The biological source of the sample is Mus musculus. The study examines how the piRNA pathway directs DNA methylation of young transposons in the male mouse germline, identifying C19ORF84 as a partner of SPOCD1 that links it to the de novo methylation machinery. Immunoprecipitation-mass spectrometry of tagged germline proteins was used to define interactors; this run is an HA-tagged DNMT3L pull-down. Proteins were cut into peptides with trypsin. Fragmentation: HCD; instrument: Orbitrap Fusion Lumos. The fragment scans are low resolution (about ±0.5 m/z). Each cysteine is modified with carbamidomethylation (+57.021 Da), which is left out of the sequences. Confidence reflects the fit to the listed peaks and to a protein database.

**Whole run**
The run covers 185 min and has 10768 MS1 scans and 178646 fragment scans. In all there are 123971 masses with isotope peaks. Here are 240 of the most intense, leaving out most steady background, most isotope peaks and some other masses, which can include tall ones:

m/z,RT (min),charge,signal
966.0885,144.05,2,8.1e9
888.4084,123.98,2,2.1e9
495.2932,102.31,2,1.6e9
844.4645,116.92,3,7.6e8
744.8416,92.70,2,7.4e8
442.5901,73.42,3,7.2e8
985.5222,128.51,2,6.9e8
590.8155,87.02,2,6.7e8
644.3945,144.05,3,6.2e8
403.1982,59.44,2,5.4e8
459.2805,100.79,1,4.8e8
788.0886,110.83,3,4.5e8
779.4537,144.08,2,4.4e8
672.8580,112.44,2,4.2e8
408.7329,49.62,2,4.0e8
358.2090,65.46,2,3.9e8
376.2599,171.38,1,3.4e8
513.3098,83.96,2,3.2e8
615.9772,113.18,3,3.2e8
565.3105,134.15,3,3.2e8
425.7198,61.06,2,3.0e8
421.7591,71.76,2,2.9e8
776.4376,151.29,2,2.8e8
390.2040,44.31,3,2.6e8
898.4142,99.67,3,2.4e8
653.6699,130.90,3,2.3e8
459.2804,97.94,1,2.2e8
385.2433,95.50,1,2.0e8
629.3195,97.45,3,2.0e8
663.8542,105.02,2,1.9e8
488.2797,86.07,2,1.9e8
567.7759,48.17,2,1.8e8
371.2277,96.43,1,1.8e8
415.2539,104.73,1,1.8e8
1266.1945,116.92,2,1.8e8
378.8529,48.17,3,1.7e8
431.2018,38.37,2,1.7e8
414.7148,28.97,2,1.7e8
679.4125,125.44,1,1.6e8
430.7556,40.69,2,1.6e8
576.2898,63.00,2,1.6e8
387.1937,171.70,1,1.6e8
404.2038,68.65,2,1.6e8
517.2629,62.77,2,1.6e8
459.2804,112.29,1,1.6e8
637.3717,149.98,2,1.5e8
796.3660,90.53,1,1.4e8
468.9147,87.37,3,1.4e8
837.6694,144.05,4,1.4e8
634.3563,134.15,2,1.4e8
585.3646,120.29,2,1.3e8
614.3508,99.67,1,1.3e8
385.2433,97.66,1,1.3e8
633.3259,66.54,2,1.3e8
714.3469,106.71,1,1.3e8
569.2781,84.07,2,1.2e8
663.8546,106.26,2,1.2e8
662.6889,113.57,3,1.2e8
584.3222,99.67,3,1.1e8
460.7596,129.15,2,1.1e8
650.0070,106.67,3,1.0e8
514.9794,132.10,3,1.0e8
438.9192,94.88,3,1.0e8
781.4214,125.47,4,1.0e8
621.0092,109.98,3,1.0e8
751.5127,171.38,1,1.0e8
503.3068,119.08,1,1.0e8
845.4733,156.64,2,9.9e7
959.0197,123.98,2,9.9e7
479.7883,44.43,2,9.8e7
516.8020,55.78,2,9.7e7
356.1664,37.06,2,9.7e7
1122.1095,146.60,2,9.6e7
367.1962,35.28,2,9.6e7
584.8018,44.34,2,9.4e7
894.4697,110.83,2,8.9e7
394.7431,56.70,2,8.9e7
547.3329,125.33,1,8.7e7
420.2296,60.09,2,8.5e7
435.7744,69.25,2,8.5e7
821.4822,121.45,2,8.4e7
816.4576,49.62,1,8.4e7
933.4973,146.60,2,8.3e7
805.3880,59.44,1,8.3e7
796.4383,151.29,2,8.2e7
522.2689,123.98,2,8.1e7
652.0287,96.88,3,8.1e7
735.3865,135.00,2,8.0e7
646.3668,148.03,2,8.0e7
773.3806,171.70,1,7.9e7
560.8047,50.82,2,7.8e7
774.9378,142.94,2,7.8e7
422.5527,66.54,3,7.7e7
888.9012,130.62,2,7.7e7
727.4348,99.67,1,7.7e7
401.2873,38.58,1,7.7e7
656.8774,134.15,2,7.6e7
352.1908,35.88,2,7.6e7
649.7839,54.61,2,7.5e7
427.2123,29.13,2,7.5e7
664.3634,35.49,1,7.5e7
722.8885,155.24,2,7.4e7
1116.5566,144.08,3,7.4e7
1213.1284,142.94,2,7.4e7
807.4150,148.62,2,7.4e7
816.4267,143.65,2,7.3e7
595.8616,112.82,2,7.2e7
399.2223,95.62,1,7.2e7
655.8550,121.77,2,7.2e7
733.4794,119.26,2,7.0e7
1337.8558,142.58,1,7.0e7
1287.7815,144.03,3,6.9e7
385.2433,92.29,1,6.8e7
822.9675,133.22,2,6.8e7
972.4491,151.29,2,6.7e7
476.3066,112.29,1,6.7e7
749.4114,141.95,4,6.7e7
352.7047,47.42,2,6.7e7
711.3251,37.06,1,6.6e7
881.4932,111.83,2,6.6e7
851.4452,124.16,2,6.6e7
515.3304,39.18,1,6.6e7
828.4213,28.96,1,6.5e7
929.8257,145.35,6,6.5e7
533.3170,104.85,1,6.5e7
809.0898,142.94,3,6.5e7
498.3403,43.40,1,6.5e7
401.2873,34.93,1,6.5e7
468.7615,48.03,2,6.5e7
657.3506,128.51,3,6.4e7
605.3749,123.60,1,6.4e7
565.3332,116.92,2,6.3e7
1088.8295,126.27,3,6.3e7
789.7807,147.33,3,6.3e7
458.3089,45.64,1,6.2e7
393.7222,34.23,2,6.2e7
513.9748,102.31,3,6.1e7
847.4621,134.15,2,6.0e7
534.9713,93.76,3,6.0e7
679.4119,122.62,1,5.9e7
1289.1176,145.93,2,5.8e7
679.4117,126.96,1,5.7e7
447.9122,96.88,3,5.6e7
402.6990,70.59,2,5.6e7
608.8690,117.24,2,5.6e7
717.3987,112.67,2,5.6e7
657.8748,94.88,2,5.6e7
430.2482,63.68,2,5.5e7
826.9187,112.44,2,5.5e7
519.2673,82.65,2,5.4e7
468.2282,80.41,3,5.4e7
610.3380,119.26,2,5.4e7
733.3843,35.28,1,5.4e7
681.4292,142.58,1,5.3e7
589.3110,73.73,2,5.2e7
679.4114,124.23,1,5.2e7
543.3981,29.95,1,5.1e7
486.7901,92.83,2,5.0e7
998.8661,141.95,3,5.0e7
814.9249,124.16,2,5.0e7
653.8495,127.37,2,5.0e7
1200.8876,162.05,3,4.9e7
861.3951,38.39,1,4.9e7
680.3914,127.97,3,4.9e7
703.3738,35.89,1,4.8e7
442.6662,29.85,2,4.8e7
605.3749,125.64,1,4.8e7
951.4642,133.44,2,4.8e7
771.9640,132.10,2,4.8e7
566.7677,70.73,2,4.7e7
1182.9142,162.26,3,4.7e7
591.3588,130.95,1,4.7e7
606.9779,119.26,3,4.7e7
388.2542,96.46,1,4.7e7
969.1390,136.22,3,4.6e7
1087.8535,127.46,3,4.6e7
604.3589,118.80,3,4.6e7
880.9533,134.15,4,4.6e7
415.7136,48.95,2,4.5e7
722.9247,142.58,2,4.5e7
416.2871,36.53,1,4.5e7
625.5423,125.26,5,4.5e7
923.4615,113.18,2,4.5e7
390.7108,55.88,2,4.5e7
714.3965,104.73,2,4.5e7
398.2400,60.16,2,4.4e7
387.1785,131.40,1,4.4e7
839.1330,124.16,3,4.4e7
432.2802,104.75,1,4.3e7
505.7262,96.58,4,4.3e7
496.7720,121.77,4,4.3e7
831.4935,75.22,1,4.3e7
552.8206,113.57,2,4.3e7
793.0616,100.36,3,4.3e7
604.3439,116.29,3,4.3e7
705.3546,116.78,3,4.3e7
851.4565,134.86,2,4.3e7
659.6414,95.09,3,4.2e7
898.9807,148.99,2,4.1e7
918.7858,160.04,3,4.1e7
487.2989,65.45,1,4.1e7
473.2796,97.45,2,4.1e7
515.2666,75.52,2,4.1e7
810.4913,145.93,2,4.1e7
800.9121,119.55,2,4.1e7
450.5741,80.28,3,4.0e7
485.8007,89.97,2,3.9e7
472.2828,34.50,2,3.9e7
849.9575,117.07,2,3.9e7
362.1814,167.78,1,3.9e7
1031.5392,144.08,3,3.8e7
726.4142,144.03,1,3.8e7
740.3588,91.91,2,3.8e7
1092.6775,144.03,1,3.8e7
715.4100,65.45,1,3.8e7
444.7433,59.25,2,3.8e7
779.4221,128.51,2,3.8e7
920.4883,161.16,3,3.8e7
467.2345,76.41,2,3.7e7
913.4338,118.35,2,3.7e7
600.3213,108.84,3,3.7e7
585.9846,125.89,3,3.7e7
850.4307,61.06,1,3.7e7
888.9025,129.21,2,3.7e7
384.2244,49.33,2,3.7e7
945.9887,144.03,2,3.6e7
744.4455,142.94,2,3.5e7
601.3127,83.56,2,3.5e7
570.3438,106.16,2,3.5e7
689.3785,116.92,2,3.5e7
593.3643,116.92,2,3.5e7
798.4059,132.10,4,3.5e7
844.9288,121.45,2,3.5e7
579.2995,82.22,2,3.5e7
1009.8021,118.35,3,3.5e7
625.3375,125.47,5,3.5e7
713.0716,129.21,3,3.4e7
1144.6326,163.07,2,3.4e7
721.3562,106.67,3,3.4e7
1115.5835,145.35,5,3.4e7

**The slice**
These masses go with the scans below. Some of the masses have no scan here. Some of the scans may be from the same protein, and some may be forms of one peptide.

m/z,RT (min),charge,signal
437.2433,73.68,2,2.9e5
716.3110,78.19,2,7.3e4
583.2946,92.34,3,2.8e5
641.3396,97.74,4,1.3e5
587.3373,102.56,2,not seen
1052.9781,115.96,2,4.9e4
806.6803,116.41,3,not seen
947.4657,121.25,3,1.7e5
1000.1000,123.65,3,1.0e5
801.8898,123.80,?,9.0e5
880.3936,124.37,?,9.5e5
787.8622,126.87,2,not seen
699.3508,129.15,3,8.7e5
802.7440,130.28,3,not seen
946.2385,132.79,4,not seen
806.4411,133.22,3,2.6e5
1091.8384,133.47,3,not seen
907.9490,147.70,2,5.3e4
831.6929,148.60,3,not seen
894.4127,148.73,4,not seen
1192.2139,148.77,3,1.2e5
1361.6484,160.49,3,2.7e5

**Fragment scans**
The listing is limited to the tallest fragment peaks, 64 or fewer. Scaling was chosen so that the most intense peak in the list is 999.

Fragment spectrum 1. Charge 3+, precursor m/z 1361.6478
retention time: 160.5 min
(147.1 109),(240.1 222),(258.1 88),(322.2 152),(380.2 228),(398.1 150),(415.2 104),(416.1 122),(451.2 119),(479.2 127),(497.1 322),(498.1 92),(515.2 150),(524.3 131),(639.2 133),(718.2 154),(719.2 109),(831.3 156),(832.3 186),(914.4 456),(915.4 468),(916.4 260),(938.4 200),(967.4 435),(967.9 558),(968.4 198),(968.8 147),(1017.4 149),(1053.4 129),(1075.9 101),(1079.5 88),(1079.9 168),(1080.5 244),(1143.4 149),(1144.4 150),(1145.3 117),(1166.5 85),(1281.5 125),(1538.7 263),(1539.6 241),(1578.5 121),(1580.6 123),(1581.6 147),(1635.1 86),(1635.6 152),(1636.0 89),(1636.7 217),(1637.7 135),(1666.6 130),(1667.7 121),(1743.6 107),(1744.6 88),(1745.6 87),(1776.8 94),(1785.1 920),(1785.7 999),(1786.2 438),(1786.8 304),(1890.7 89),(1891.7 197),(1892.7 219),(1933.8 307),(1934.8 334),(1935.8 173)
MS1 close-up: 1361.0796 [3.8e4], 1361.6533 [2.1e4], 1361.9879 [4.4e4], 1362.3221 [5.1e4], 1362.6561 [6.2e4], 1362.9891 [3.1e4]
Best candidate: EQGTVPGFIGFGTSHSDLGYVPAVQGAEDIDSLVDSDFR
Estimated probability: 90%
Other contenders: none
Source protein: E3 ubiquitin-protein ligase listerin (Ltn1, Q6A009)
Fragment matches: 240.1 is b(2)-H2O, 258.1 is b(2), 322.2 is y(2), 398.1 is b(4)-H2O, 416.1 is b(4), 497.1 is b(5)-H2O, 498.1 is b(5)-H2O M+1, 515.2 is b(5), 524.3 is y(4), 639.2 is y(5), 938.4 is y(8), 967.9 is y(18)^2, 1053.4 is y(9), 1075.9 is b(21)^2, 1166.5 is y(10), 1281.5 is y(11), 1538.7 is y(14), 1539.6 is y(14) M+1, 1666.6 is y(15), 1667.7 is y(15) M+1, 1785.1 is y(34)^2, 1933.8 is y(18), 1934.8 is y(18) M+1

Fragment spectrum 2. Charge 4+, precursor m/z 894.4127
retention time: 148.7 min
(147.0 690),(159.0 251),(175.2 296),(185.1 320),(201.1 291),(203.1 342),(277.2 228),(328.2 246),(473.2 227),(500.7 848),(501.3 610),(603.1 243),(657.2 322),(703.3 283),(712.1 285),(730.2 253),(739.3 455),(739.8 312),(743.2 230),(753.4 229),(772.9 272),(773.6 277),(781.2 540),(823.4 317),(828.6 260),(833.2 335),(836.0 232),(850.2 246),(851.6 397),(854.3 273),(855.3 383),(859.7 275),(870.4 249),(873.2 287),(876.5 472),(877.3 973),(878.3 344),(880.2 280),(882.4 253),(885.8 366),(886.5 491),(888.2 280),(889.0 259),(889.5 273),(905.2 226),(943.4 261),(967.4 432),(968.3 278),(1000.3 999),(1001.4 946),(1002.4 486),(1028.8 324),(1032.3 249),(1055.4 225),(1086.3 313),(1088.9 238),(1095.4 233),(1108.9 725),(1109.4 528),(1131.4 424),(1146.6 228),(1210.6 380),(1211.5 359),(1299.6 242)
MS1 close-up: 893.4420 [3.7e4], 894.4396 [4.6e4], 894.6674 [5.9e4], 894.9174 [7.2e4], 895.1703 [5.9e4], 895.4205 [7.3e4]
Best candidate: IPQDSIAEIYNQWEEQGM[+15.9949]ESPLPAEDDNAIR
Estimated probability: 90%
Other contenders: none
Source protein: Nuclear pore complex protein Nup107 (Nup107, Q8BH74)
Fragment matches: 159.0 is Imm-W, 175.2 is y(1), 473.2 is y(4), 500.7 is y(9)^2, 703.3 is y(6), 854.3 is b(8), 880.2 is y(16)^2, 967.4 is b(9), 968.3 is b(9) M+1, 1000.3 is y(9), 1095.4 is y(10)-H2O, 1210.6 is y(11), 1211.5 is y(11) M+1

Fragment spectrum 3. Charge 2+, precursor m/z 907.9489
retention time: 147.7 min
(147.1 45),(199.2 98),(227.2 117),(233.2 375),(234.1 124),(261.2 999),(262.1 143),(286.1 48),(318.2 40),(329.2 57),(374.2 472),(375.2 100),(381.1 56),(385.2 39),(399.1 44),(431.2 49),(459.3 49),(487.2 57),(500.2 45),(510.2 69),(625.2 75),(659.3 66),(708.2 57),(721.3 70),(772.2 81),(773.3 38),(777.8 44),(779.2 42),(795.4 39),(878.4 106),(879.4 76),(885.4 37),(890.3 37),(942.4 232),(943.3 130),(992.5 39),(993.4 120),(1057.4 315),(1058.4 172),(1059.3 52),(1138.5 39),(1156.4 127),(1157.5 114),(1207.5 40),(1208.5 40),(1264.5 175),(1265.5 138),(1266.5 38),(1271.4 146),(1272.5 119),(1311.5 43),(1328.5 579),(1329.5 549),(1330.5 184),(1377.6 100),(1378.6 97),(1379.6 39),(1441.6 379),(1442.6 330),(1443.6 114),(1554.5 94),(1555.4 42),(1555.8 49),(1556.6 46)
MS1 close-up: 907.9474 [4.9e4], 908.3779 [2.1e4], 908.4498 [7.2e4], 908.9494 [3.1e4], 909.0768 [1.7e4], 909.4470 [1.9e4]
Best candidate: FLILGDVDGLM[+15.9949]DEFSK
Estimated probability: 99%
Other contenders: none
Source protein: Nuclear pore complex protein Nup107 (Nup107, Q8BH74)
Fragment matches: 147.1 is y(1), 233.2 is a(2), 234.1 is y(2), 261.2 is b(2), 374.2 is b(3), 375.2 is b(3) M+1, 381.1 is y(3), 459.3 is a(4), 487.2 is b(4), 510.2 is y(4), 625.2 is y(5), 659.3 is b(6), 721.3 is y(13)^2, 772.2 is y(6), 773.3 is y(6) M+1, 777.8 is y(14)^2, 885.4 is y(7), 942.4 is y(8), 943.3 is y(8) M+1, 1057.4 is y(9), 1058.4 is y(9) M+1, 1138.5 is y(10)-H2O, 1156.4 is y(10), 1157.5 is y(10) M+1, 1271.4 is y(11), 1272.5 is y(11) M+1, 1311.5 is y(12)-NH3, 1328.5 is y(12), 1329.5 is y(12) M+1, 1441.6 is y(13), 1442.6 is y(13) M+1, 1554.5 is y(14), 1555.4 is y(14) M+1

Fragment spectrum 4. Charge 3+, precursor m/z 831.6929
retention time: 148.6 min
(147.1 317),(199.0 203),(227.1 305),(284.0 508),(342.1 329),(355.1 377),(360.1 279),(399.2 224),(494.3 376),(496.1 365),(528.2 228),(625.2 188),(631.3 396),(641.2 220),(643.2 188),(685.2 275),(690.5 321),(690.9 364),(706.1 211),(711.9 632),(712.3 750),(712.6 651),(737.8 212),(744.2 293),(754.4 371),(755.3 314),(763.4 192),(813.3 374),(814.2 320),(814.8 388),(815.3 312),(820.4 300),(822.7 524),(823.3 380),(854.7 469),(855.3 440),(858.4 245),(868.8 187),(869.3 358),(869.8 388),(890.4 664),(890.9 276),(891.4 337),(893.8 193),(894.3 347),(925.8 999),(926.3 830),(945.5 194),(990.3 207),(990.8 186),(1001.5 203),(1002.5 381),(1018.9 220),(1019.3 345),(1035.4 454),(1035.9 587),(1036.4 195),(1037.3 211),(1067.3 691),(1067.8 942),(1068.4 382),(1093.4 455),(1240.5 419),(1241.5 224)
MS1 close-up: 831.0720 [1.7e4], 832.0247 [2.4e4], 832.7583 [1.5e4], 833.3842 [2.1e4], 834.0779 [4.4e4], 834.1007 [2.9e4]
Best candidate: EDDPGEAASM[+15.9949]SM[+15.9949]FSDFLHSFLK
Estimated probability: 99%
Other contenders: none
Source protein: Nuclear pore complex protein Nup107 (Nup107, Q8BH74)
Fragment matches: 147.1 is y(1), 360.1 is b(3), 494.3 is y(4), 625.2 is b(6)-H2O, 631.3 is y(5), 643.2 is b(6), 685.2 is y(11)-H2O^2, 712.3 is y(19)^3, 737.8 is y(12)^2, 744.2 is y(6) or b(14)^2, 854.7 is y(14)^2, 890.4 is y(15)^2, 925.8 is y(16)^2, 990.3 is y(17)^2, 1018.9 is y(18)^2, 1019.3 is b(10), 1067.8 is y(19)^2, 1093.4 is y(9), 1240.5 is y(10), 1241.5 is y(10) M+1

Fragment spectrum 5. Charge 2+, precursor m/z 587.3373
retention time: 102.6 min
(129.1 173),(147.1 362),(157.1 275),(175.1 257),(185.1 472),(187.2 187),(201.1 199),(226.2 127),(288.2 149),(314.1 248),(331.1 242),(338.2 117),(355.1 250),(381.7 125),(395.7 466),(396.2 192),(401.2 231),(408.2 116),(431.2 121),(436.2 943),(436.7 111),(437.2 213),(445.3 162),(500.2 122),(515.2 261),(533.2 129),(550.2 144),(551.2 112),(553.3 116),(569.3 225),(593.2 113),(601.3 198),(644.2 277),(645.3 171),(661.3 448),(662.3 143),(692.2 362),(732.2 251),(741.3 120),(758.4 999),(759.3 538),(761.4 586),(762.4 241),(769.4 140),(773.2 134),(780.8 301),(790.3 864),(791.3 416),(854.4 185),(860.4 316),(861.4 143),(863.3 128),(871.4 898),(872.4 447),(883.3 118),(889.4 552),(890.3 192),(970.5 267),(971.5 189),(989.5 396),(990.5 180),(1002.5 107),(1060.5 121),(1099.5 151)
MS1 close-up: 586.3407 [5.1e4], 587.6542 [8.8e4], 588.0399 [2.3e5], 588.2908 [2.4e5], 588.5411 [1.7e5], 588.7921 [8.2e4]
Best candidate: LAEVCTVLLR
Estimated probability: 99%
Other contenders: none
Source protein: Bcl-2-related ovarian killer protein (Bok, O35425)
Fragment matches: 157.1 is a(2), 175.1 is y(1), 185.1 is b(2), 288.2 is y(2), 314.1 is b(3), 401.2 is y(3), 500.2 is y(4), 601.3 is y(5), 761.4 is y(6), 762.4 is y(6) M+1, 773.2 is b(7), 860.4 is y(7), 861.4 is y(7) M+1, 989.5 is y(8), 990.5 is y(8) M+1, 1060.5 is y(9)

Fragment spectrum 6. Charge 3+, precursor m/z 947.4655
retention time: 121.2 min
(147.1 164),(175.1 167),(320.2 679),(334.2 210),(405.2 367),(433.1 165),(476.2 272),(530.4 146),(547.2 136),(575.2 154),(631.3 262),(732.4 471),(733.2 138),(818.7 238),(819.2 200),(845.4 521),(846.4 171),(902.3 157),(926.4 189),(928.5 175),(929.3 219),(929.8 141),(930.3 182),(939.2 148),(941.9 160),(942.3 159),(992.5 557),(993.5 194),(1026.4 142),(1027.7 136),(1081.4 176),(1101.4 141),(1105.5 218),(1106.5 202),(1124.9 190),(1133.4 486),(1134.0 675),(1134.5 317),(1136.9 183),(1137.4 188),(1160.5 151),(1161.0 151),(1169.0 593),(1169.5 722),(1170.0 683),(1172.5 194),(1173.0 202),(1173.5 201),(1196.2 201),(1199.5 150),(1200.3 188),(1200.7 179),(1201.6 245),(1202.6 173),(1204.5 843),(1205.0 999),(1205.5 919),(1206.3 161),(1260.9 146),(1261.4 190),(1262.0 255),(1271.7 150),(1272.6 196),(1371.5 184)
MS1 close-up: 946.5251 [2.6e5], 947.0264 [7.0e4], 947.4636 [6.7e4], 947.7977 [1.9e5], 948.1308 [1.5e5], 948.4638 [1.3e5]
Best candidate: VGYLAASQCFHEGTDVIM[+15.9949]LTTNQIR
Estimated probability: 99%
Other contenders: none
Source protein: AP-3 complex subunit delta-1 (Ap3d1, O54774)
Fragment matches: 175.1 is y(1), 320.2 is b(3), 405.2 is a(4), 433.1 is b(4), 530.4 is y(4), 575.2 is b(6), 631.3 is y(5), 732.4 is y(6), 733.2 is y(6) M+1, 818.7 is b(15)^2, 845.4 is y(7), 846.4 is y(7) M+1, 992.5 is y(8), 993.5 is y(8) M+1, 1026.4 is y(17)^2, 1105.5 is y(9) or b(20)^2, 1134.0 is y(19)^2, 1169.5 is y(20)^2, 1205.0 is y(21)^2, 1261.4 is y(22)^2, 1371.5 is y(24)^2

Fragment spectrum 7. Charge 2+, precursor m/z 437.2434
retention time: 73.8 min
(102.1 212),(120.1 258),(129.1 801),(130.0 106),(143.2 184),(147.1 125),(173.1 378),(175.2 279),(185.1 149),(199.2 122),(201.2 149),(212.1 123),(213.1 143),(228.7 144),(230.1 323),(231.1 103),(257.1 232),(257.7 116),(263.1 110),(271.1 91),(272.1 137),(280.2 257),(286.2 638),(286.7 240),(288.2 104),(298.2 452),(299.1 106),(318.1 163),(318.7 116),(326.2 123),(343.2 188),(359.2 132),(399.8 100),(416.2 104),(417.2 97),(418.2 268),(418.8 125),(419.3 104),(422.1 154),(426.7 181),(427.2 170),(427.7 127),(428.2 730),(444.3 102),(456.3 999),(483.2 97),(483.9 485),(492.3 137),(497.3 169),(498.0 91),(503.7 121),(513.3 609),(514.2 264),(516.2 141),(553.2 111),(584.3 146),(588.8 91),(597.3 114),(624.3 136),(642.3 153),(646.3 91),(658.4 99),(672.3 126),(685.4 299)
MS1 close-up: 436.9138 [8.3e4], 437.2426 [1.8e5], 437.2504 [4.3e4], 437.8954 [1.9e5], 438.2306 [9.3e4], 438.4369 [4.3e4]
Best candidate: LASSPKDR
Estimated probability: 65%
Other contenders: none of these (35%)
Source protein: Ribosome-binding protein 1 (Rrbp1, Q99PL5), if the peptide is right
Fragment matches: 175.2 is y(1), 185.1 is b(2), 272.1 is b(3), 359.2 is b(4), 418.2 is y(3), 428.2 is parent-H2O^2, 456.3 is b(5), 584.3 is b(6)

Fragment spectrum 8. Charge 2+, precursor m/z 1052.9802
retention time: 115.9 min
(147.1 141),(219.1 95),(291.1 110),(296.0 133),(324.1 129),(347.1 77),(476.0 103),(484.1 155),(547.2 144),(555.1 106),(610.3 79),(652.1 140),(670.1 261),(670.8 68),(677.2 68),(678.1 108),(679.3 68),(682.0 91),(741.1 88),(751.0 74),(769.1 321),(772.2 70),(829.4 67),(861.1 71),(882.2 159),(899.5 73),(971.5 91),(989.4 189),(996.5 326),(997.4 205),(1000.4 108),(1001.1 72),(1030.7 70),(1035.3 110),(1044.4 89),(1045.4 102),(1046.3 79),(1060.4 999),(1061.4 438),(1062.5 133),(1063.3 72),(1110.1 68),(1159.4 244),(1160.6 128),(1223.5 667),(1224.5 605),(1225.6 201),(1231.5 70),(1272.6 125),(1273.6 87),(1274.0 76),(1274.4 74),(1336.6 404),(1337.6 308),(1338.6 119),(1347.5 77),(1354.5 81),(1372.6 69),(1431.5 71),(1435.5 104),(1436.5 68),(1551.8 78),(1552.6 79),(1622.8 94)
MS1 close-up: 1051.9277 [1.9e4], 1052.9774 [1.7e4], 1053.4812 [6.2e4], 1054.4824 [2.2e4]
Best candidate: CYCADVIYPM[+15.9949]AVVATAER
Estimated probability: 99%
Other contenders: none
Source protein: mRNA export factor (Rae1, Q8C570)
Fragment matches: 296.0 is a(2), 324.1 is b(2), 476.0 is y(4), 484.1 is b(3), 547.2 is y(5), 555.1 is b(4), 652.1 is b(5)-H2O, 670.1 is b(5), 741.1 is a(6), 751.0 is b(6)-H2O, 769.1 is b(6), 882.2 is b(7), 1045.4 is b(8), 1046.3 is b(8) M+1, 1060.4 is y(10), 1061.4 is y(10) M+1, 1223.5 is y(11), 1224.5 is y(11) M+1, 1336.6 is y(12), 1337.6 is y(12) M+1, 1431.5 is a(12), 1435.5 is y(13), 1436.5 is y(13) M+1

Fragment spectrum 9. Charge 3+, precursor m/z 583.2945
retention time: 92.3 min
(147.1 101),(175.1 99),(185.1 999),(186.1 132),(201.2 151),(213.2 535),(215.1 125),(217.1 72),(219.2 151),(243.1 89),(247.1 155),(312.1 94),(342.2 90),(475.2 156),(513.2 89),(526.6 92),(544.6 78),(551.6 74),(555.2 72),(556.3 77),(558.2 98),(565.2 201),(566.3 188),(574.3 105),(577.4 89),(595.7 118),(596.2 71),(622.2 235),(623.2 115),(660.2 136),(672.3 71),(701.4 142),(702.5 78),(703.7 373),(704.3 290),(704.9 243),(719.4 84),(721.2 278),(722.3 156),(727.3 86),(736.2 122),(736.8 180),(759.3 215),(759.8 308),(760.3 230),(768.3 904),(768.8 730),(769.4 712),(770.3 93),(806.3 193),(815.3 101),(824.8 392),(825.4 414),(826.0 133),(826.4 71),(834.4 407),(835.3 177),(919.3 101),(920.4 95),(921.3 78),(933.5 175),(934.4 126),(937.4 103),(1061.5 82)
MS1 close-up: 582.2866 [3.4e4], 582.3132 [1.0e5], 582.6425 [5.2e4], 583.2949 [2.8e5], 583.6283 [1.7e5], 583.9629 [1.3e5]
Best candidate: VLESEEQVLVM[+15.9949]YHR
Estimated probability: 99%
Other contenders: none
Source protein: Cullin-2 (Cul2, Q9D4H8)
Fragment matches: 175.1 is y(1), 185.1 is a(2), 213.2 is b(2), 312.1 is y(2), 342.2 is b(3), 475.2 is y(3), 558.2 is b(5), 577.4 is parent-H2O^3, 595.7 is y(9)^2, 622.2 is y(4), 623.2 is y(4) M+1, 660.2 is y(10)^2, 703.7 is y(11)^2, 721.2 is y(5), 722.3 is y(5) M+1, 768.3 is y(12)^2, 815.3 is b(7), 825.4 is y(13)^2, 834.4 is y(6), 835.3 is y(6) M+1, 933.5 is y(7), 934.4 is y(7) M+1, 1061.5 is y(8)

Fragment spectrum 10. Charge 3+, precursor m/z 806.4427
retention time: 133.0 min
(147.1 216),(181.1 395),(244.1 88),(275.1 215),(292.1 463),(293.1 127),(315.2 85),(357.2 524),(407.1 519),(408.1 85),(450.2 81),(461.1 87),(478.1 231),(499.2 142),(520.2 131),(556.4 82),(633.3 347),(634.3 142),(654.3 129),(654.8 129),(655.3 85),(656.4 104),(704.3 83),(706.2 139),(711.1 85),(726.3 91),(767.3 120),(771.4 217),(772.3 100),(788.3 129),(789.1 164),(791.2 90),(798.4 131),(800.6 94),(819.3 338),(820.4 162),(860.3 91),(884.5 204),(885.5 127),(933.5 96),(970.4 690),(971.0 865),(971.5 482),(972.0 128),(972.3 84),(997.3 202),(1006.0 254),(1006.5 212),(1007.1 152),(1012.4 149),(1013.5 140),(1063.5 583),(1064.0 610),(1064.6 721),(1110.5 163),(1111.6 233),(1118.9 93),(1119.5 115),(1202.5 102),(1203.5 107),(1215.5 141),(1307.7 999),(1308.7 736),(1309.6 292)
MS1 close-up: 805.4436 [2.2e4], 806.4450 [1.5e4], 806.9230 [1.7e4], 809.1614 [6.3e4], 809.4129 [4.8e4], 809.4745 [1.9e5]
Best candidate: YQDAPGVEHIPVVQIDLSVPLK
Estimated probability: 99%
Other contenders: none
Source protein: AP-3 complex subunit delta-1 (Ap3d1, O54774)
Fragment matches: 147.1 is y(1), 275.1 is b(2)-NH3, 292.1 is b(2), 357.2 is y(3), 407.1 is b(3), 408.1 is b(3) M+1, 450.2 is a(4), 461.1 is b(4)-NH3, 478.1 is b(4), 499.2 is b(9)^2, 520.2 is y(14)^3, 654.8 is y(12)^2, 656.4 is y(6), 711.1 is y(13)^2, 767.3 is b(14)^2, 771.4 is y(7), 772.3 is y(7) M+1, 800.6 is parent-H2O^3, 860.3 is b(8), 884.5 is y(8), 885.5 is y(8) M+1, 971.0 is y(18)^2, 997.3 is b(9), 1006.0 is y(19)^2, 1012.4 is y(9), 1064.0 is y(20)^2, 1110.5 is b(10), 1111.6 is y(10), 1307.7 is y(12), 1308.7 is y(12) M+1

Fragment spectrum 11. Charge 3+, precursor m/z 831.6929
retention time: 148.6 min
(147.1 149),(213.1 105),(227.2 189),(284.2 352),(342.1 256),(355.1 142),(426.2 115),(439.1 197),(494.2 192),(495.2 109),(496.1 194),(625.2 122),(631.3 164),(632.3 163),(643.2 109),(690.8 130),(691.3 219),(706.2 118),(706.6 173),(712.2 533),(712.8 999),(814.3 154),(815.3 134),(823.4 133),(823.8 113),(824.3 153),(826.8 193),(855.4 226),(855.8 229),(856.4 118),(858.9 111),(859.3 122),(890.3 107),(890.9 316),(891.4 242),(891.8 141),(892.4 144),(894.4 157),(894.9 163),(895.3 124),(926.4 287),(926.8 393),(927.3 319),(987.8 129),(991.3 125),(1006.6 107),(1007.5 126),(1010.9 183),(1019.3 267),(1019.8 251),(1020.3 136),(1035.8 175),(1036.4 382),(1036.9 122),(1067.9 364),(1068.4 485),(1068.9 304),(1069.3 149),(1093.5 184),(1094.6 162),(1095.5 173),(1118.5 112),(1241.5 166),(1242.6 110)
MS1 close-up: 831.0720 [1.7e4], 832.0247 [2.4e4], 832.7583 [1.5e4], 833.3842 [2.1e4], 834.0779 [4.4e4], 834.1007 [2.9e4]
The same precursor as scan 4 and at about the same time. Shared peaks include that scan's b(10), y(1), y(4), y(5), y(9), y(15)^2, y(19)^2 and y(19)^3.
Best candidate: EDDPGEAASM[+15.9949]SM[+15.9949]FSDFLHSFLK
Estimated probability: 99%
Other contenders: none
Source protein: Nuclear pore complex protein Nup107 (Nup107, Q8BH74)
Fragment matches: 147.1 is y(1), 342.1 is b(3)-H2O, 439.1 is b(4)-H2O, 494.2 is y(4), 496.1 is b(5)-H2O, 625.2 is b(6)-H2O, 631.3 is y(5), 643.2 is b(6), 712.2 is y(19)^3, 890.9 is y(15)^2, 891.4 is y(7), 926.4 is y(16)^2, 991.3 is a(10) or b(18)-H2O^2, 1006.6 is y(8), 1019.3 is b(10), 1067.9 is y(19)^2, 1093.5 is y(9), 1094.6 is y(9) M+1

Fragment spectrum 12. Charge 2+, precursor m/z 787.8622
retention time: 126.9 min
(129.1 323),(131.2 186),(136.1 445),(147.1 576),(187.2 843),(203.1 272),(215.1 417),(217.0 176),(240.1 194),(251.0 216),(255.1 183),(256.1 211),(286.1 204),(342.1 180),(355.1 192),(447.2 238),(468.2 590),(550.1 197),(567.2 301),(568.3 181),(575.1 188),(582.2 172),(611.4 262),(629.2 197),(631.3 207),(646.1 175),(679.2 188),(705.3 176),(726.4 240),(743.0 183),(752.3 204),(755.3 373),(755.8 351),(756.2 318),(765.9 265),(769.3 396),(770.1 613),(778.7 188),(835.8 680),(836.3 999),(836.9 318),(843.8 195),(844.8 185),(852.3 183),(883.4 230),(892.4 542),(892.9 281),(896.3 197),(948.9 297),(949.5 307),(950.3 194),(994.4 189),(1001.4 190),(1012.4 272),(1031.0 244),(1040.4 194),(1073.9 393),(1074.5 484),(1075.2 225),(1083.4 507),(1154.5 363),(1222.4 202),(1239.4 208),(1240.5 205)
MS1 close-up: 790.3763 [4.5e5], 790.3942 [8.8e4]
Best candidate: SSVFAAEIM[+15.9949]DAFDR
Estimated probability: 90%
Other contenders: none
Source protein: Bcl-2-related ovarian killer protein (Bok, O35425)
Fragment matches: 147.1 is a(2), 256.1 is b(3)-H2O, 752.3 is y(6)-H2O, 770.1 is y(6), 778.7 is parent-H2O^2, 883.4 is y(7), 994.4 is y(8)-H2O, 1012.4 is y(8), 1083.4 is y(9), 1154.5 is y(10)

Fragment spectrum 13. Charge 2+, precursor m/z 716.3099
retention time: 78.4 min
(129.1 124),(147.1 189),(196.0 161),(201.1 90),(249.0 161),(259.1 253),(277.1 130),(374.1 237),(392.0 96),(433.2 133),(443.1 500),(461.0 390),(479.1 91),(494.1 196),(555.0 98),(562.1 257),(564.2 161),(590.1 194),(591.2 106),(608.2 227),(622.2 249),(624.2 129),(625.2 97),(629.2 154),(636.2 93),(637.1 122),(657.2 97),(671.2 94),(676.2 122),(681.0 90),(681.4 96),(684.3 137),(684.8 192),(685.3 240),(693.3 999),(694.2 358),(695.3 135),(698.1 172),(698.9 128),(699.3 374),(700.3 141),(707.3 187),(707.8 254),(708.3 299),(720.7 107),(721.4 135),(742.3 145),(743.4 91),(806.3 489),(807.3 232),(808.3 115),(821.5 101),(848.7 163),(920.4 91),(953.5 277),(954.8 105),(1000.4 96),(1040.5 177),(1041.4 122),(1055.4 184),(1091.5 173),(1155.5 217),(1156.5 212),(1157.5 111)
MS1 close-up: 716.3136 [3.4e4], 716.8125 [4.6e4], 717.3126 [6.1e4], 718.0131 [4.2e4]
Best candidate: EM[+15.9949]DSFLAQM[+15.9949]EAK
Estimated probability: 99%
Other contenders: none
Source protein: DnaJ homolog subfamily C member 9 (Dnajc9, Q91WN1)
Fragment matches: 129.1 is y(1)-H2O, 147.1 is y(1), 201.1 is y(2)-NH3, 249.0 is a(2), 259.1 is b(2)-H2O, 277.1 is b(2), 374.1 is b(3)-H2O, 392.0 is b(3), 461.0 is b(4)-H2O, 479.1 is b(4), 494.1 is y(4), 608.2 is b(5)-H2O, 622.2 is y(5), 676.2 is y(6)-NH3, 693.3 is y(6), 694.2 is y(6) M+1, 707.3 is parent-H2O^2, 806.3 is y(7), 807.3 is y(7) M+1, 920.4 is b(8)-H2O, 953.5 is y(8), 1040.5 is y(9), 1041.4 is y(9) M+1, 1155.5 is y(10)

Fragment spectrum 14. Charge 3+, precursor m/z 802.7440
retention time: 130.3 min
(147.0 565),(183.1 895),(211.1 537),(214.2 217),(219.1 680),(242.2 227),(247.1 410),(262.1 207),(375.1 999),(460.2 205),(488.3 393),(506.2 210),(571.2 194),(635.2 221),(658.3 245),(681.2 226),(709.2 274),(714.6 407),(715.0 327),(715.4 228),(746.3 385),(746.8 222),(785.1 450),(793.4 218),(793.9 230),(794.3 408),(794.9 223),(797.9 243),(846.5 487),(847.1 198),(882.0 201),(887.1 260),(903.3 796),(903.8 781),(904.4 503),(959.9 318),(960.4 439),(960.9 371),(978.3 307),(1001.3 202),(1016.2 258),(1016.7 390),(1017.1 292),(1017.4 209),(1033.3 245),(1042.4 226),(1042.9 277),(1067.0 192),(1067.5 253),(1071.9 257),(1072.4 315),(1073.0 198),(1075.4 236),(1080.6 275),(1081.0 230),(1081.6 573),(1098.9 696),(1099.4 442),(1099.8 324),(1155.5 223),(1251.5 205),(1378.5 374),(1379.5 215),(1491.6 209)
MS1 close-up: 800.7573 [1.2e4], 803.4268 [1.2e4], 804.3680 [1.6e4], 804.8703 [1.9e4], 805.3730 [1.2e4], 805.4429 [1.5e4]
Best candidate: FVQLINTVLNGDQHFM[+15.9949]SALDK
Estimated probability: 99%
Other contenders: none
Source protein: Cullin-2 (Cul2, Q9D4H8)
Fragment matches: 147.0 is y(1), 219.1 is a(2), 247.1 is b(2), 262.1 is y(2), 375.1 is y(3) or b(3), 460.2 is a(4) or y(12)^3, 488.3 is b(4), 658.3 is b(12)^2, 746.3 is y(13)^2, 846.5 is y(15)^2, 903.3 is y(16)^2, 960.4 is y(17)^2, 1016.2 is y(18)^2 or b(18)^2, 1075.4 is y(9)-NH3, 1080.6 is y(19)^2, 1378.5 is y(12), 1379.5 is y(12) M+1, 1491.6 is y(13)

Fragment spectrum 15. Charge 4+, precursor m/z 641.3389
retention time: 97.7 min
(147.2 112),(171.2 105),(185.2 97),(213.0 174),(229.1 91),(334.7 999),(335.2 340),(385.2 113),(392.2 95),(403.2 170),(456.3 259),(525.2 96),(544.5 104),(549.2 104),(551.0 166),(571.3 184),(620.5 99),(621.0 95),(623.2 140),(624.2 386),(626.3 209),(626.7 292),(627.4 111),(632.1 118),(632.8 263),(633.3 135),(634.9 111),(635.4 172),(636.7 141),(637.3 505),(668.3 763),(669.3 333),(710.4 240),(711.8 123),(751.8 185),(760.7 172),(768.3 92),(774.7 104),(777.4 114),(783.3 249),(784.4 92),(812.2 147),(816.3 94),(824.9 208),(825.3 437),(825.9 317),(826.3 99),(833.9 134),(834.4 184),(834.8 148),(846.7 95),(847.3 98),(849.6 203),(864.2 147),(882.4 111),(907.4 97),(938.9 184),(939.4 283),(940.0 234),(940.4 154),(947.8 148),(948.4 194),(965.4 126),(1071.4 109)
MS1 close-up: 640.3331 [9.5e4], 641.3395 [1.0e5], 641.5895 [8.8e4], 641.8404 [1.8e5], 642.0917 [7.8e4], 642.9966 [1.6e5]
Best candidate: QLLSHM[+15.9949]GSTRPLVTELDPDAPIR
Estimated probability: 90%
Other contenders: none
Source protein: Nuclear pore complex protein Nup107 (Nup107, Q8BH74)
Fragment matches: 334.7 is y(6)^2, 385.2 is y(3), 392.2 is b(7)^2 or y(7)^2, 456.3 is y(4), 571.3 is y(5), 668.3 is y(6), 783.3 is y(7) or b(7), 824.9 is b(15)-H2O^2, 834.4 is b(15)^2, 947.8 is b(17)^2

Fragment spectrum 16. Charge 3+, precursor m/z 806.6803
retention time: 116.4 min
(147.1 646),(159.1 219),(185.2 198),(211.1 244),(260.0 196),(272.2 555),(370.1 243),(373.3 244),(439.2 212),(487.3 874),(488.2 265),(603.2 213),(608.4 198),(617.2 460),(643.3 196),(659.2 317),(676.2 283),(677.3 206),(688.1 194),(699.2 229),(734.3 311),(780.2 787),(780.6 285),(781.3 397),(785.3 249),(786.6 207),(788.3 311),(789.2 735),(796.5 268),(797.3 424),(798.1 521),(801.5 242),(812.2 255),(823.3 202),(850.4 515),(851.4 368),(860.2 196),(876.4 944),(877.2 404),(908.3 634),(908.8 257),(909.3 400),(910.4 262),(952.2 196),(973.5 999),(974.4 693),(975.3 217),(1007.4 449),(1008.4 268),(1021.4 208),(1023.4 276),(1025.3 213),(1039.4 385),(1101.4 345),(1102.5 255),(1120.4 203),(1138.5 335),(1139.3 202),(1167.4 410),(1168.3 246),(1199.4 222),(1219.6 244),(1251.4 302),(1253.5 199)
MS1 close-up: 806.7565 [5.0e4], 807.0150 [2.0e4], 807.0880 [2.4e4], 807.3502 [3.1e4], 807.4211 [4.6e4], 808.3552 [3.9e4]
Best candidate: GDM[+15.9949]DQIM[+15.9949]ESVLCVQYTDEPR
Estimated probability: 99%
Other contenders: none
Source protein: DnaJ homolog subfamily C member 9 (Dnajc9, Q91WN1)
Fragment matches: 272.2 is y(2), 617.2 is y(5), 676.2 is b(6), 734.3 is y(12)^2, 780.2 is y(6), 798.1 is y(13)^2, 823.3 is b(7), 908.3 is y(7), 952.2 is b(8), 1007.4 is y(8), 1008.4 is y(8) M+1, 1021.4 is b(9)-H2O, 1039.4 is b(9), 1120.4 is b(10)-H2O, 1138.5 is b(10), 1139.3 is b(10) M+1, 1167.4 is y(9), 1168.3 is y(9) M+1, 1251.4 is b(11)

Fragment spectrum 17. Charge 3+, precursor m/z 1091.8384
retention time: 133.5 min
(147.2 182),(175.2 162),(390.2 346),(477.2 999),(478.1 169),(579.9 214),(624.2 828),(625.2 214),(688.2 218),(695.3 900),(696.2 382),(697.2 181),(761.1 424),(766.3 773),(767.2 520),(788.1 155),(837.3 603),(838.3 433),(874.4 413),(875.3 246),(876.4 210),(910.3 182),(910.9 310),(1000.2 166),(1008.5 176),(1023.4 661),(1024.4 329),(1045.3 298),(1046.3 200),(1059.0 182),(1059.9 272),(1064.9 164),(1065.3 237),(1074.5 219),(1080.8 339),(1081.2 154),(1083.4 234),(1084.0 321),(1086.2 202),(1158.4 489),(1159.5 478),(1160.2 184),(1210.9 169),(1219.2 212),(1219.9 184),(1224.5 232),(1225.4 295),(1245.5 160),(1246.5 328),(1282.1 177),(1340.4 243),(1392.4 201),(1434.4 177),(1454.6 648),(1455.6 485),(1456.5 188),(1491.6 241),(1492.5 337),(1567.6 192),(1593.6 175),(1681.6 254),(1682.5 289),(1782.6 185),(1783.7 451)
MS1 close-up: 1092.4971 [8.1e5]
Best candidate: HTQSSGYLGNLSM[+15.9949]VTNLDDSNWAAAFSSQR
Estimated probability: 99%
Other contenders: none
Source protein: Nuclear pore complex protein Nup107 (Nup107, Q8BH74)
Fragment matches: 175.2 is y(1) or b(3)-H2O^2, 390.2 is y(3), 477.2 is y(4), 478.1 is y(4) M+1, 579.9 is b(11)^2, 624.2 is y(5), 625.2 is y(5) M+1, 695.3 is y(6), 696.2 is y(6) M+1, 761.1 is b(7), 766.3 is y(7), 837.3 is y(8), 874.4 is b(8), 875.3 is b(8) M+1, 910.9 is b(17)^2, 1023.4 is y(9), 1024.4 is y(9) M+1, 1045.3 is b(10), 1046.3 is b(10) M+1, 1059.9 is b(20)-H2O^2, 1158.4 is b(11), 1219.2 is b(22)^2, 1224.5 is y(11), 1245.5 is b(12), 1454.6 is y(13), 1455.6 is y(13) M+1, 1491.6 is b(14), 1567.6 is y(14), 1681.6 is y(15), 1682.5 is y(15) M+1, 1782.6 is y(16)

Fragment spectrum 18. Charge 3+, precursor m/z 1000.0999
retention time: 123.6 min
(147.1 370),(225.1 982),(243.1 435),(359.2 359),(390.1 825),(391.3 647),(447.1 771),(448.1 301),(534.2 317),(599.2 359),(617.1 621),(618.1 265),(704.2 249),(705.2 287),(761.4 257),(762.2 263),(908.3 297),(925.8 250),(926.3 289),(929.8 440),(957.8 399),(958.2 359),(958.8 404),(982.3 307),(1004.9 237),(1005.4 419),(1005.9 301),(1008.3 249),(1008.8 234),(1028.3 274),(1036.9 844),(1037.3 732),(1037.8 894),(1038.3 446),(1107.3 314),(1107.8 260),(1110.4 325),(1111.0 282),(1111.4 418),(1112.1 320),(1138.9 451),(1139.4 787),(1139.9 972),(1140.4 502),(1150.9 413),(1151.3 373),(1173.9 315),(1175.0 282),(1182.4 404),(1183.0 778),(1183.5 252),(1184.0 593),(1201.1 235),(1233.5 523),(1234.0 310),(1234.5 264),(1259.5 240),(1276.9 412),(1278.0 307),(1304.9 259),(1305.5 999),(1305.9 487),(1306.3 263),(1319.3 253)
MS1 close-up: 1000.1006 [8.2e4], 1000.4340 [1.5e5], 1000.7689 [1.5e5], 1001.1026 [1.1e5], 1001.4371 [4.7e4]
Best candidate: [+42.0106]-SLFGSTSGFGTGGTSM[+15.9949]FGSTTTDNHNPM[+15.9949]K
Estimated probability: 99%
Other contenders: none
Source protein: mRNA export factor (Rae1, Q8C570)
Fragment matches: 147.1 is y(1), 243.1 is b(2), 390.1 is b(3), 447.1 is b(4), 448.1 is b(4) M+1, 534.2 is b(5), 704.2 is b(7)-H2O, 761.4 is b(8)-H2O, 908.3 is b(9)-H2O, 926.3 is b(9), 929.8 is y(17)^2, 957.8 is y(18)^2, 1004.9 is b(21)-H2O^2, 1008.3 is y(19)^2, 1028.3 is y(20)-NH3^2 or y(20)-H2O^2, 1036.9 is y(20)^2, 1110.4 is y(21)^2, 1139.4 is y(22)^2, 1182.4 is y(23)^2, 1233.5 is y(24)^2, 1276.9 is y(25)^2, 1305.5 is y(26)^2

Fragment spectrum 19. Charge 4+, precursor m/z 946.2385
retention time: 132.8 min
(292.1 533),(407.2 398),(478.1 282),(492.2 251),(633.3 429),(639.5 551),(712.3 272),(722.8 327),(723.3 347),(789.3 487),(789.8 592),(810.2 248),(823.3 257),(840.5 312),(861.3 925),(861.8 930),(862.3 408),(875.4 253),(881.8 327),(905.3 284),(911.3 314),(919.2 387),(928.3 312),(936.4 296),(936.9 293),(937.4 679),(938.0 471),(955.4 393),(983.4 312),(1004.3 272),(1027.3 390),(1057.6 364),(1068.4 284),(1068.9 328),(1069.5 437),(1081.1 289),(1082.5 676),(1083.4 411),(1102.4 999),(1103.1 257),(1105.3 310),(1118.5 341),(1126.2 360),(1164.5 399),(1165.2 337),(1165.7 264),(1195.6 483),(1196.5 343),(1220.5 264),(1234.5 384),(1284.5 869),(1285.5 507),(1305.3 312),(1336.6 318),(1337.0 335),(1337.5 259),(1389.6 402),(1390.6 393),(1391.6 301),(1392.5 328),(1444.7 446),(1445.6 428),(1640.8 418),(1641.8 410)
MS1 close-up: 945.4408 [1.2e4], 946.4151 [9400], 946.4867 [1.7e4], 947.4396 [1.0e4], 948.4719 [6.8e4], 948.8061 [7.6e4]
Relative to scan 10, the neutral mass is about 1364.62 Da heavier. The peaks in common include scan 10's b(2), b(3) and b(4). Shifted by that mass, divided by the ion's charge: that scan's y(12)^2 to 1337.0 (y(24)^2 here).
Best candidate: YQDAPGVEHIPVVQIDLSVPLKVPGM[+15.9949]PM[+15.9949]SDQYVK
Estimated probability: 90%
Other contenders: none
Source protein: AP-3 complex subunit delta-1 (Ap3d1, O54774)
Fragment matches: 292.1 is b(2), 407.2 is b(3), 478.1 is b(4), 492.2 is y(8)^2, 938.0 is b(17)^2, 983.4 is y(8), 1068.9 is y(19)^2, 1102.4 is y(30)^3, 1126.2 is y(31)^3, 1164.5 is y(32)^3, 1284.5 is y(11), 1285.5 is y(11) M+1, 1337.0 is y(24)^2

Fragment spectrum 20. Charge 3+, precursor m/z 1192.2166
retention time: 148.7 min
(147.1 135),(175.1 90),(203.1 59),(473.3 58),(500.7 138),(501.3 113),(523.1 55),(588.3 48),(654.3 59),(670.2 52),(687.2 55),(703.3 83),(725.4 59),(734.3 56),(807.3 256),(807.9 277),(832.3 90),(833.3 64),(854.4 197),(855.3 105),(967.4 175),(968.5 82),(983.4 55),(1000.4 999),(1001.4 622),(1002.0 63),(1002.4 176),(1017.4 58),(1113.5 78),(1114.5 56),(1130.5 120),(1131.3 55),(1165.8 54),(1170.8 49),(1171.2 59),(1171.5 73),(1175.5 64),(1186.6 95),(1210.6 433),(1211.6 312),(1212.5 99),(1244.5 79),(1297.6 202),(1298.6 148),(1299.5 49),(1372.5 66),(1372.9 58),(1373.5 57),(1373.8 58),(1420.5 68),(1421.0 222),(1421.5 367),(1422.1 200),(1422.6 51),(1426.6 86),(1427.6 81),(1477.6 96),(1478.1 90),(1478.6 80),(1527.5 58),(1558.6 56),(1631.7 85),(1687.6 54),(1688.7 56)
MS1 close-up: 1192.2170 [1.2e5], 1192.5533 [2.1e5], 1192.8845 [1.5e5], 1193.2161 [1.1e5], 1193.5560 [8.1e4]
Same neutral mass as scan 2, in a different charge state and at about the same time. The peaks in common include that scan's b(8), b(9), y(1), y(4), y(6), y(9), y(9)^2 and y(11).
Best candidate: IPQDSIAEIYNQWEEQGM[+15.9949]ESPLPAEDDNAIR
Estimated probability: 99%
Other contenders: none
Source protein: Nuclear pore complex protein Nup107 (Nup107, Q8BH74)
Fragment matches: 175.1 is y(1), 473.3 is y(4), 500.7 is y(9)^2, 523.1 is b(5)-H2O, 588.3 is y(5), 654.3 is b(6), 703.3 is y(6), 725.4 is b(7), 807.3 is y(15)-NH3^2 or y(15)-H2O^2, 832.3 is y(7), 854.4 is b(8), 855.3 is b(8) M+1, 967.4 is b(9), 968.5 is b(9) M+1, 983.4 is y(9)-NH3, 1000.4 is y(9), 1130.5 is b(10), 1210.6 is y(11), 1211.6 is y(11) M+1, 1244.5 is b(11), 1297.6 is y(12), 1298.6 is y(12) M+1, 1426.6 is y(13), 1427.6 is y(13) M+1, 1558.6 is b(13), 1687.6 is b(14), 1688.7 is b(14) M+1

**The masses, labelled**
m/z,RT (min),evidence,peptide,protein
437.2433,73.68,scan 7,LASSPKDR (uncertain),"Rrbp1, if the peptide is right"
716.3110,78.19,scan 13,EM[+15.9949]DSFLAQM[+15.9949]EAK,Dnajc9
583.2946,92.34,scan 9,VLESEEQVLVM[+15.9949]YHR,Cul2
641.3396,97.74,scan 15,QLLSHM[+15.9949]GSTRPLVTELDPDAPIR,Nup107
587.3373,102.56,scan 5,LAEVCTVLLR,Bok
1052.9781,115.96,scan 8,CYCADVIYPM[+15.9949]AVVATAER,Rae1
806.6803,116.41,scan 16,GDM[+15.9949]DQIM[+15.9949]ESVLCVQYTDEPR,Dnajc9
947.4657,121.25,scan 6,VGYLAASQCFHEGTDVIM[+15.9949]LTTNQIR,Ap3d1
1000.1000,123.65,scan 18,[+42.0106]-SLFGSTSGFGTGGTSM[+15.9949]FGSTTTDNHNPM[+15.9949]K,Rae1
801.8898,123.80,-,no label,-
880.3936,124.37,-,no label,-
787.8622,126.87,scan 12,SSVFAAEIM[+15.9949]DAFDR,Bok
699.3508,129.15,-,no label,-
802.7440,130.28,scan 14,FVQLINTVLNGDQHFM[+15.9949]SALDK,Cul2
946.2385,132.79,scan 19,YQDAPGVEHIPVVQIDLSVPLKVPGM[+15.9949]PM[+15.9949]SDQYVK,Ap3d1
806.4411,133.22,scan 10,YQDAPGVEHIPVVQIDLSVPLK,Ap3d1
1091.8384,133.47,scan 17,HTQSSGYLGNLSM[+15.9949]VTNLDDSNWAAAFSSQR,Nup107
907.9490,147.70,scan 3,FLILGDVDGLM[+15.9949]DEFSK,Nup107
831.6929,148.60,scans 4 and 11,EDDPGEAASM[+15.9949]SM[+15.9949]FSDFLHSFLK,Nup107
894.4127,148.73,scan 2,IPQDSIAEIYNQWEEQGM[+15.9949]ESPLPAEDDNAIR,Nup107
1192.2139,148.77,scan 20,IPQDSIAEIYNQWEEQGM[+15.9949]ESPLPAEDDNAIR,Nup107
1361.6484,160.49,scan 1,EQGTVPGFIGFGTSHSDLGYVPAVQGAEDIDSLVDSDFR,Ltn1

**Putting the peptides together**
- Scans 2, 3, 4, 11, 15, 17 and 20: 5 peptides of Nuclear pore complex protein Nup107 (Nup107, Q8BH74). These scans cover residues 90-119, 144-165, 309-331, 519-534 and 716-746 of its 926 residues.
- Scans 5 and 12: 2 peptides of Bcl-2-related ovarian killer protein (Bok, O35425). These scans cover residues 7-20 and 64-73 of its 213 residues.
- Scans 6, 10 and 19: 3 peptides of AP-3 complex subunit delta-1 (Ap3d1, O54774). These scans cover residues 93-117 and 693-726 of its 1199 residues.
- Scans 8 and 18: 2 peptides of mRNA export factor (Rae1, Q8C570). These scans cover residues 2-30 and 173-190 of its 368 residues.
- Scans 9 and 14: 2 peptides of Cullin-2 (Cul2, Q9D4H8). These scans cover residues 76-89 and 350-370 of its 745 residues.
- Scans 13 and 16: 2 peptides of DnaJ homolog subfamily C member 9 (Dnajc9, Q91WN1). These scans cover residues 139-158 and 230-241 of its 259 residues.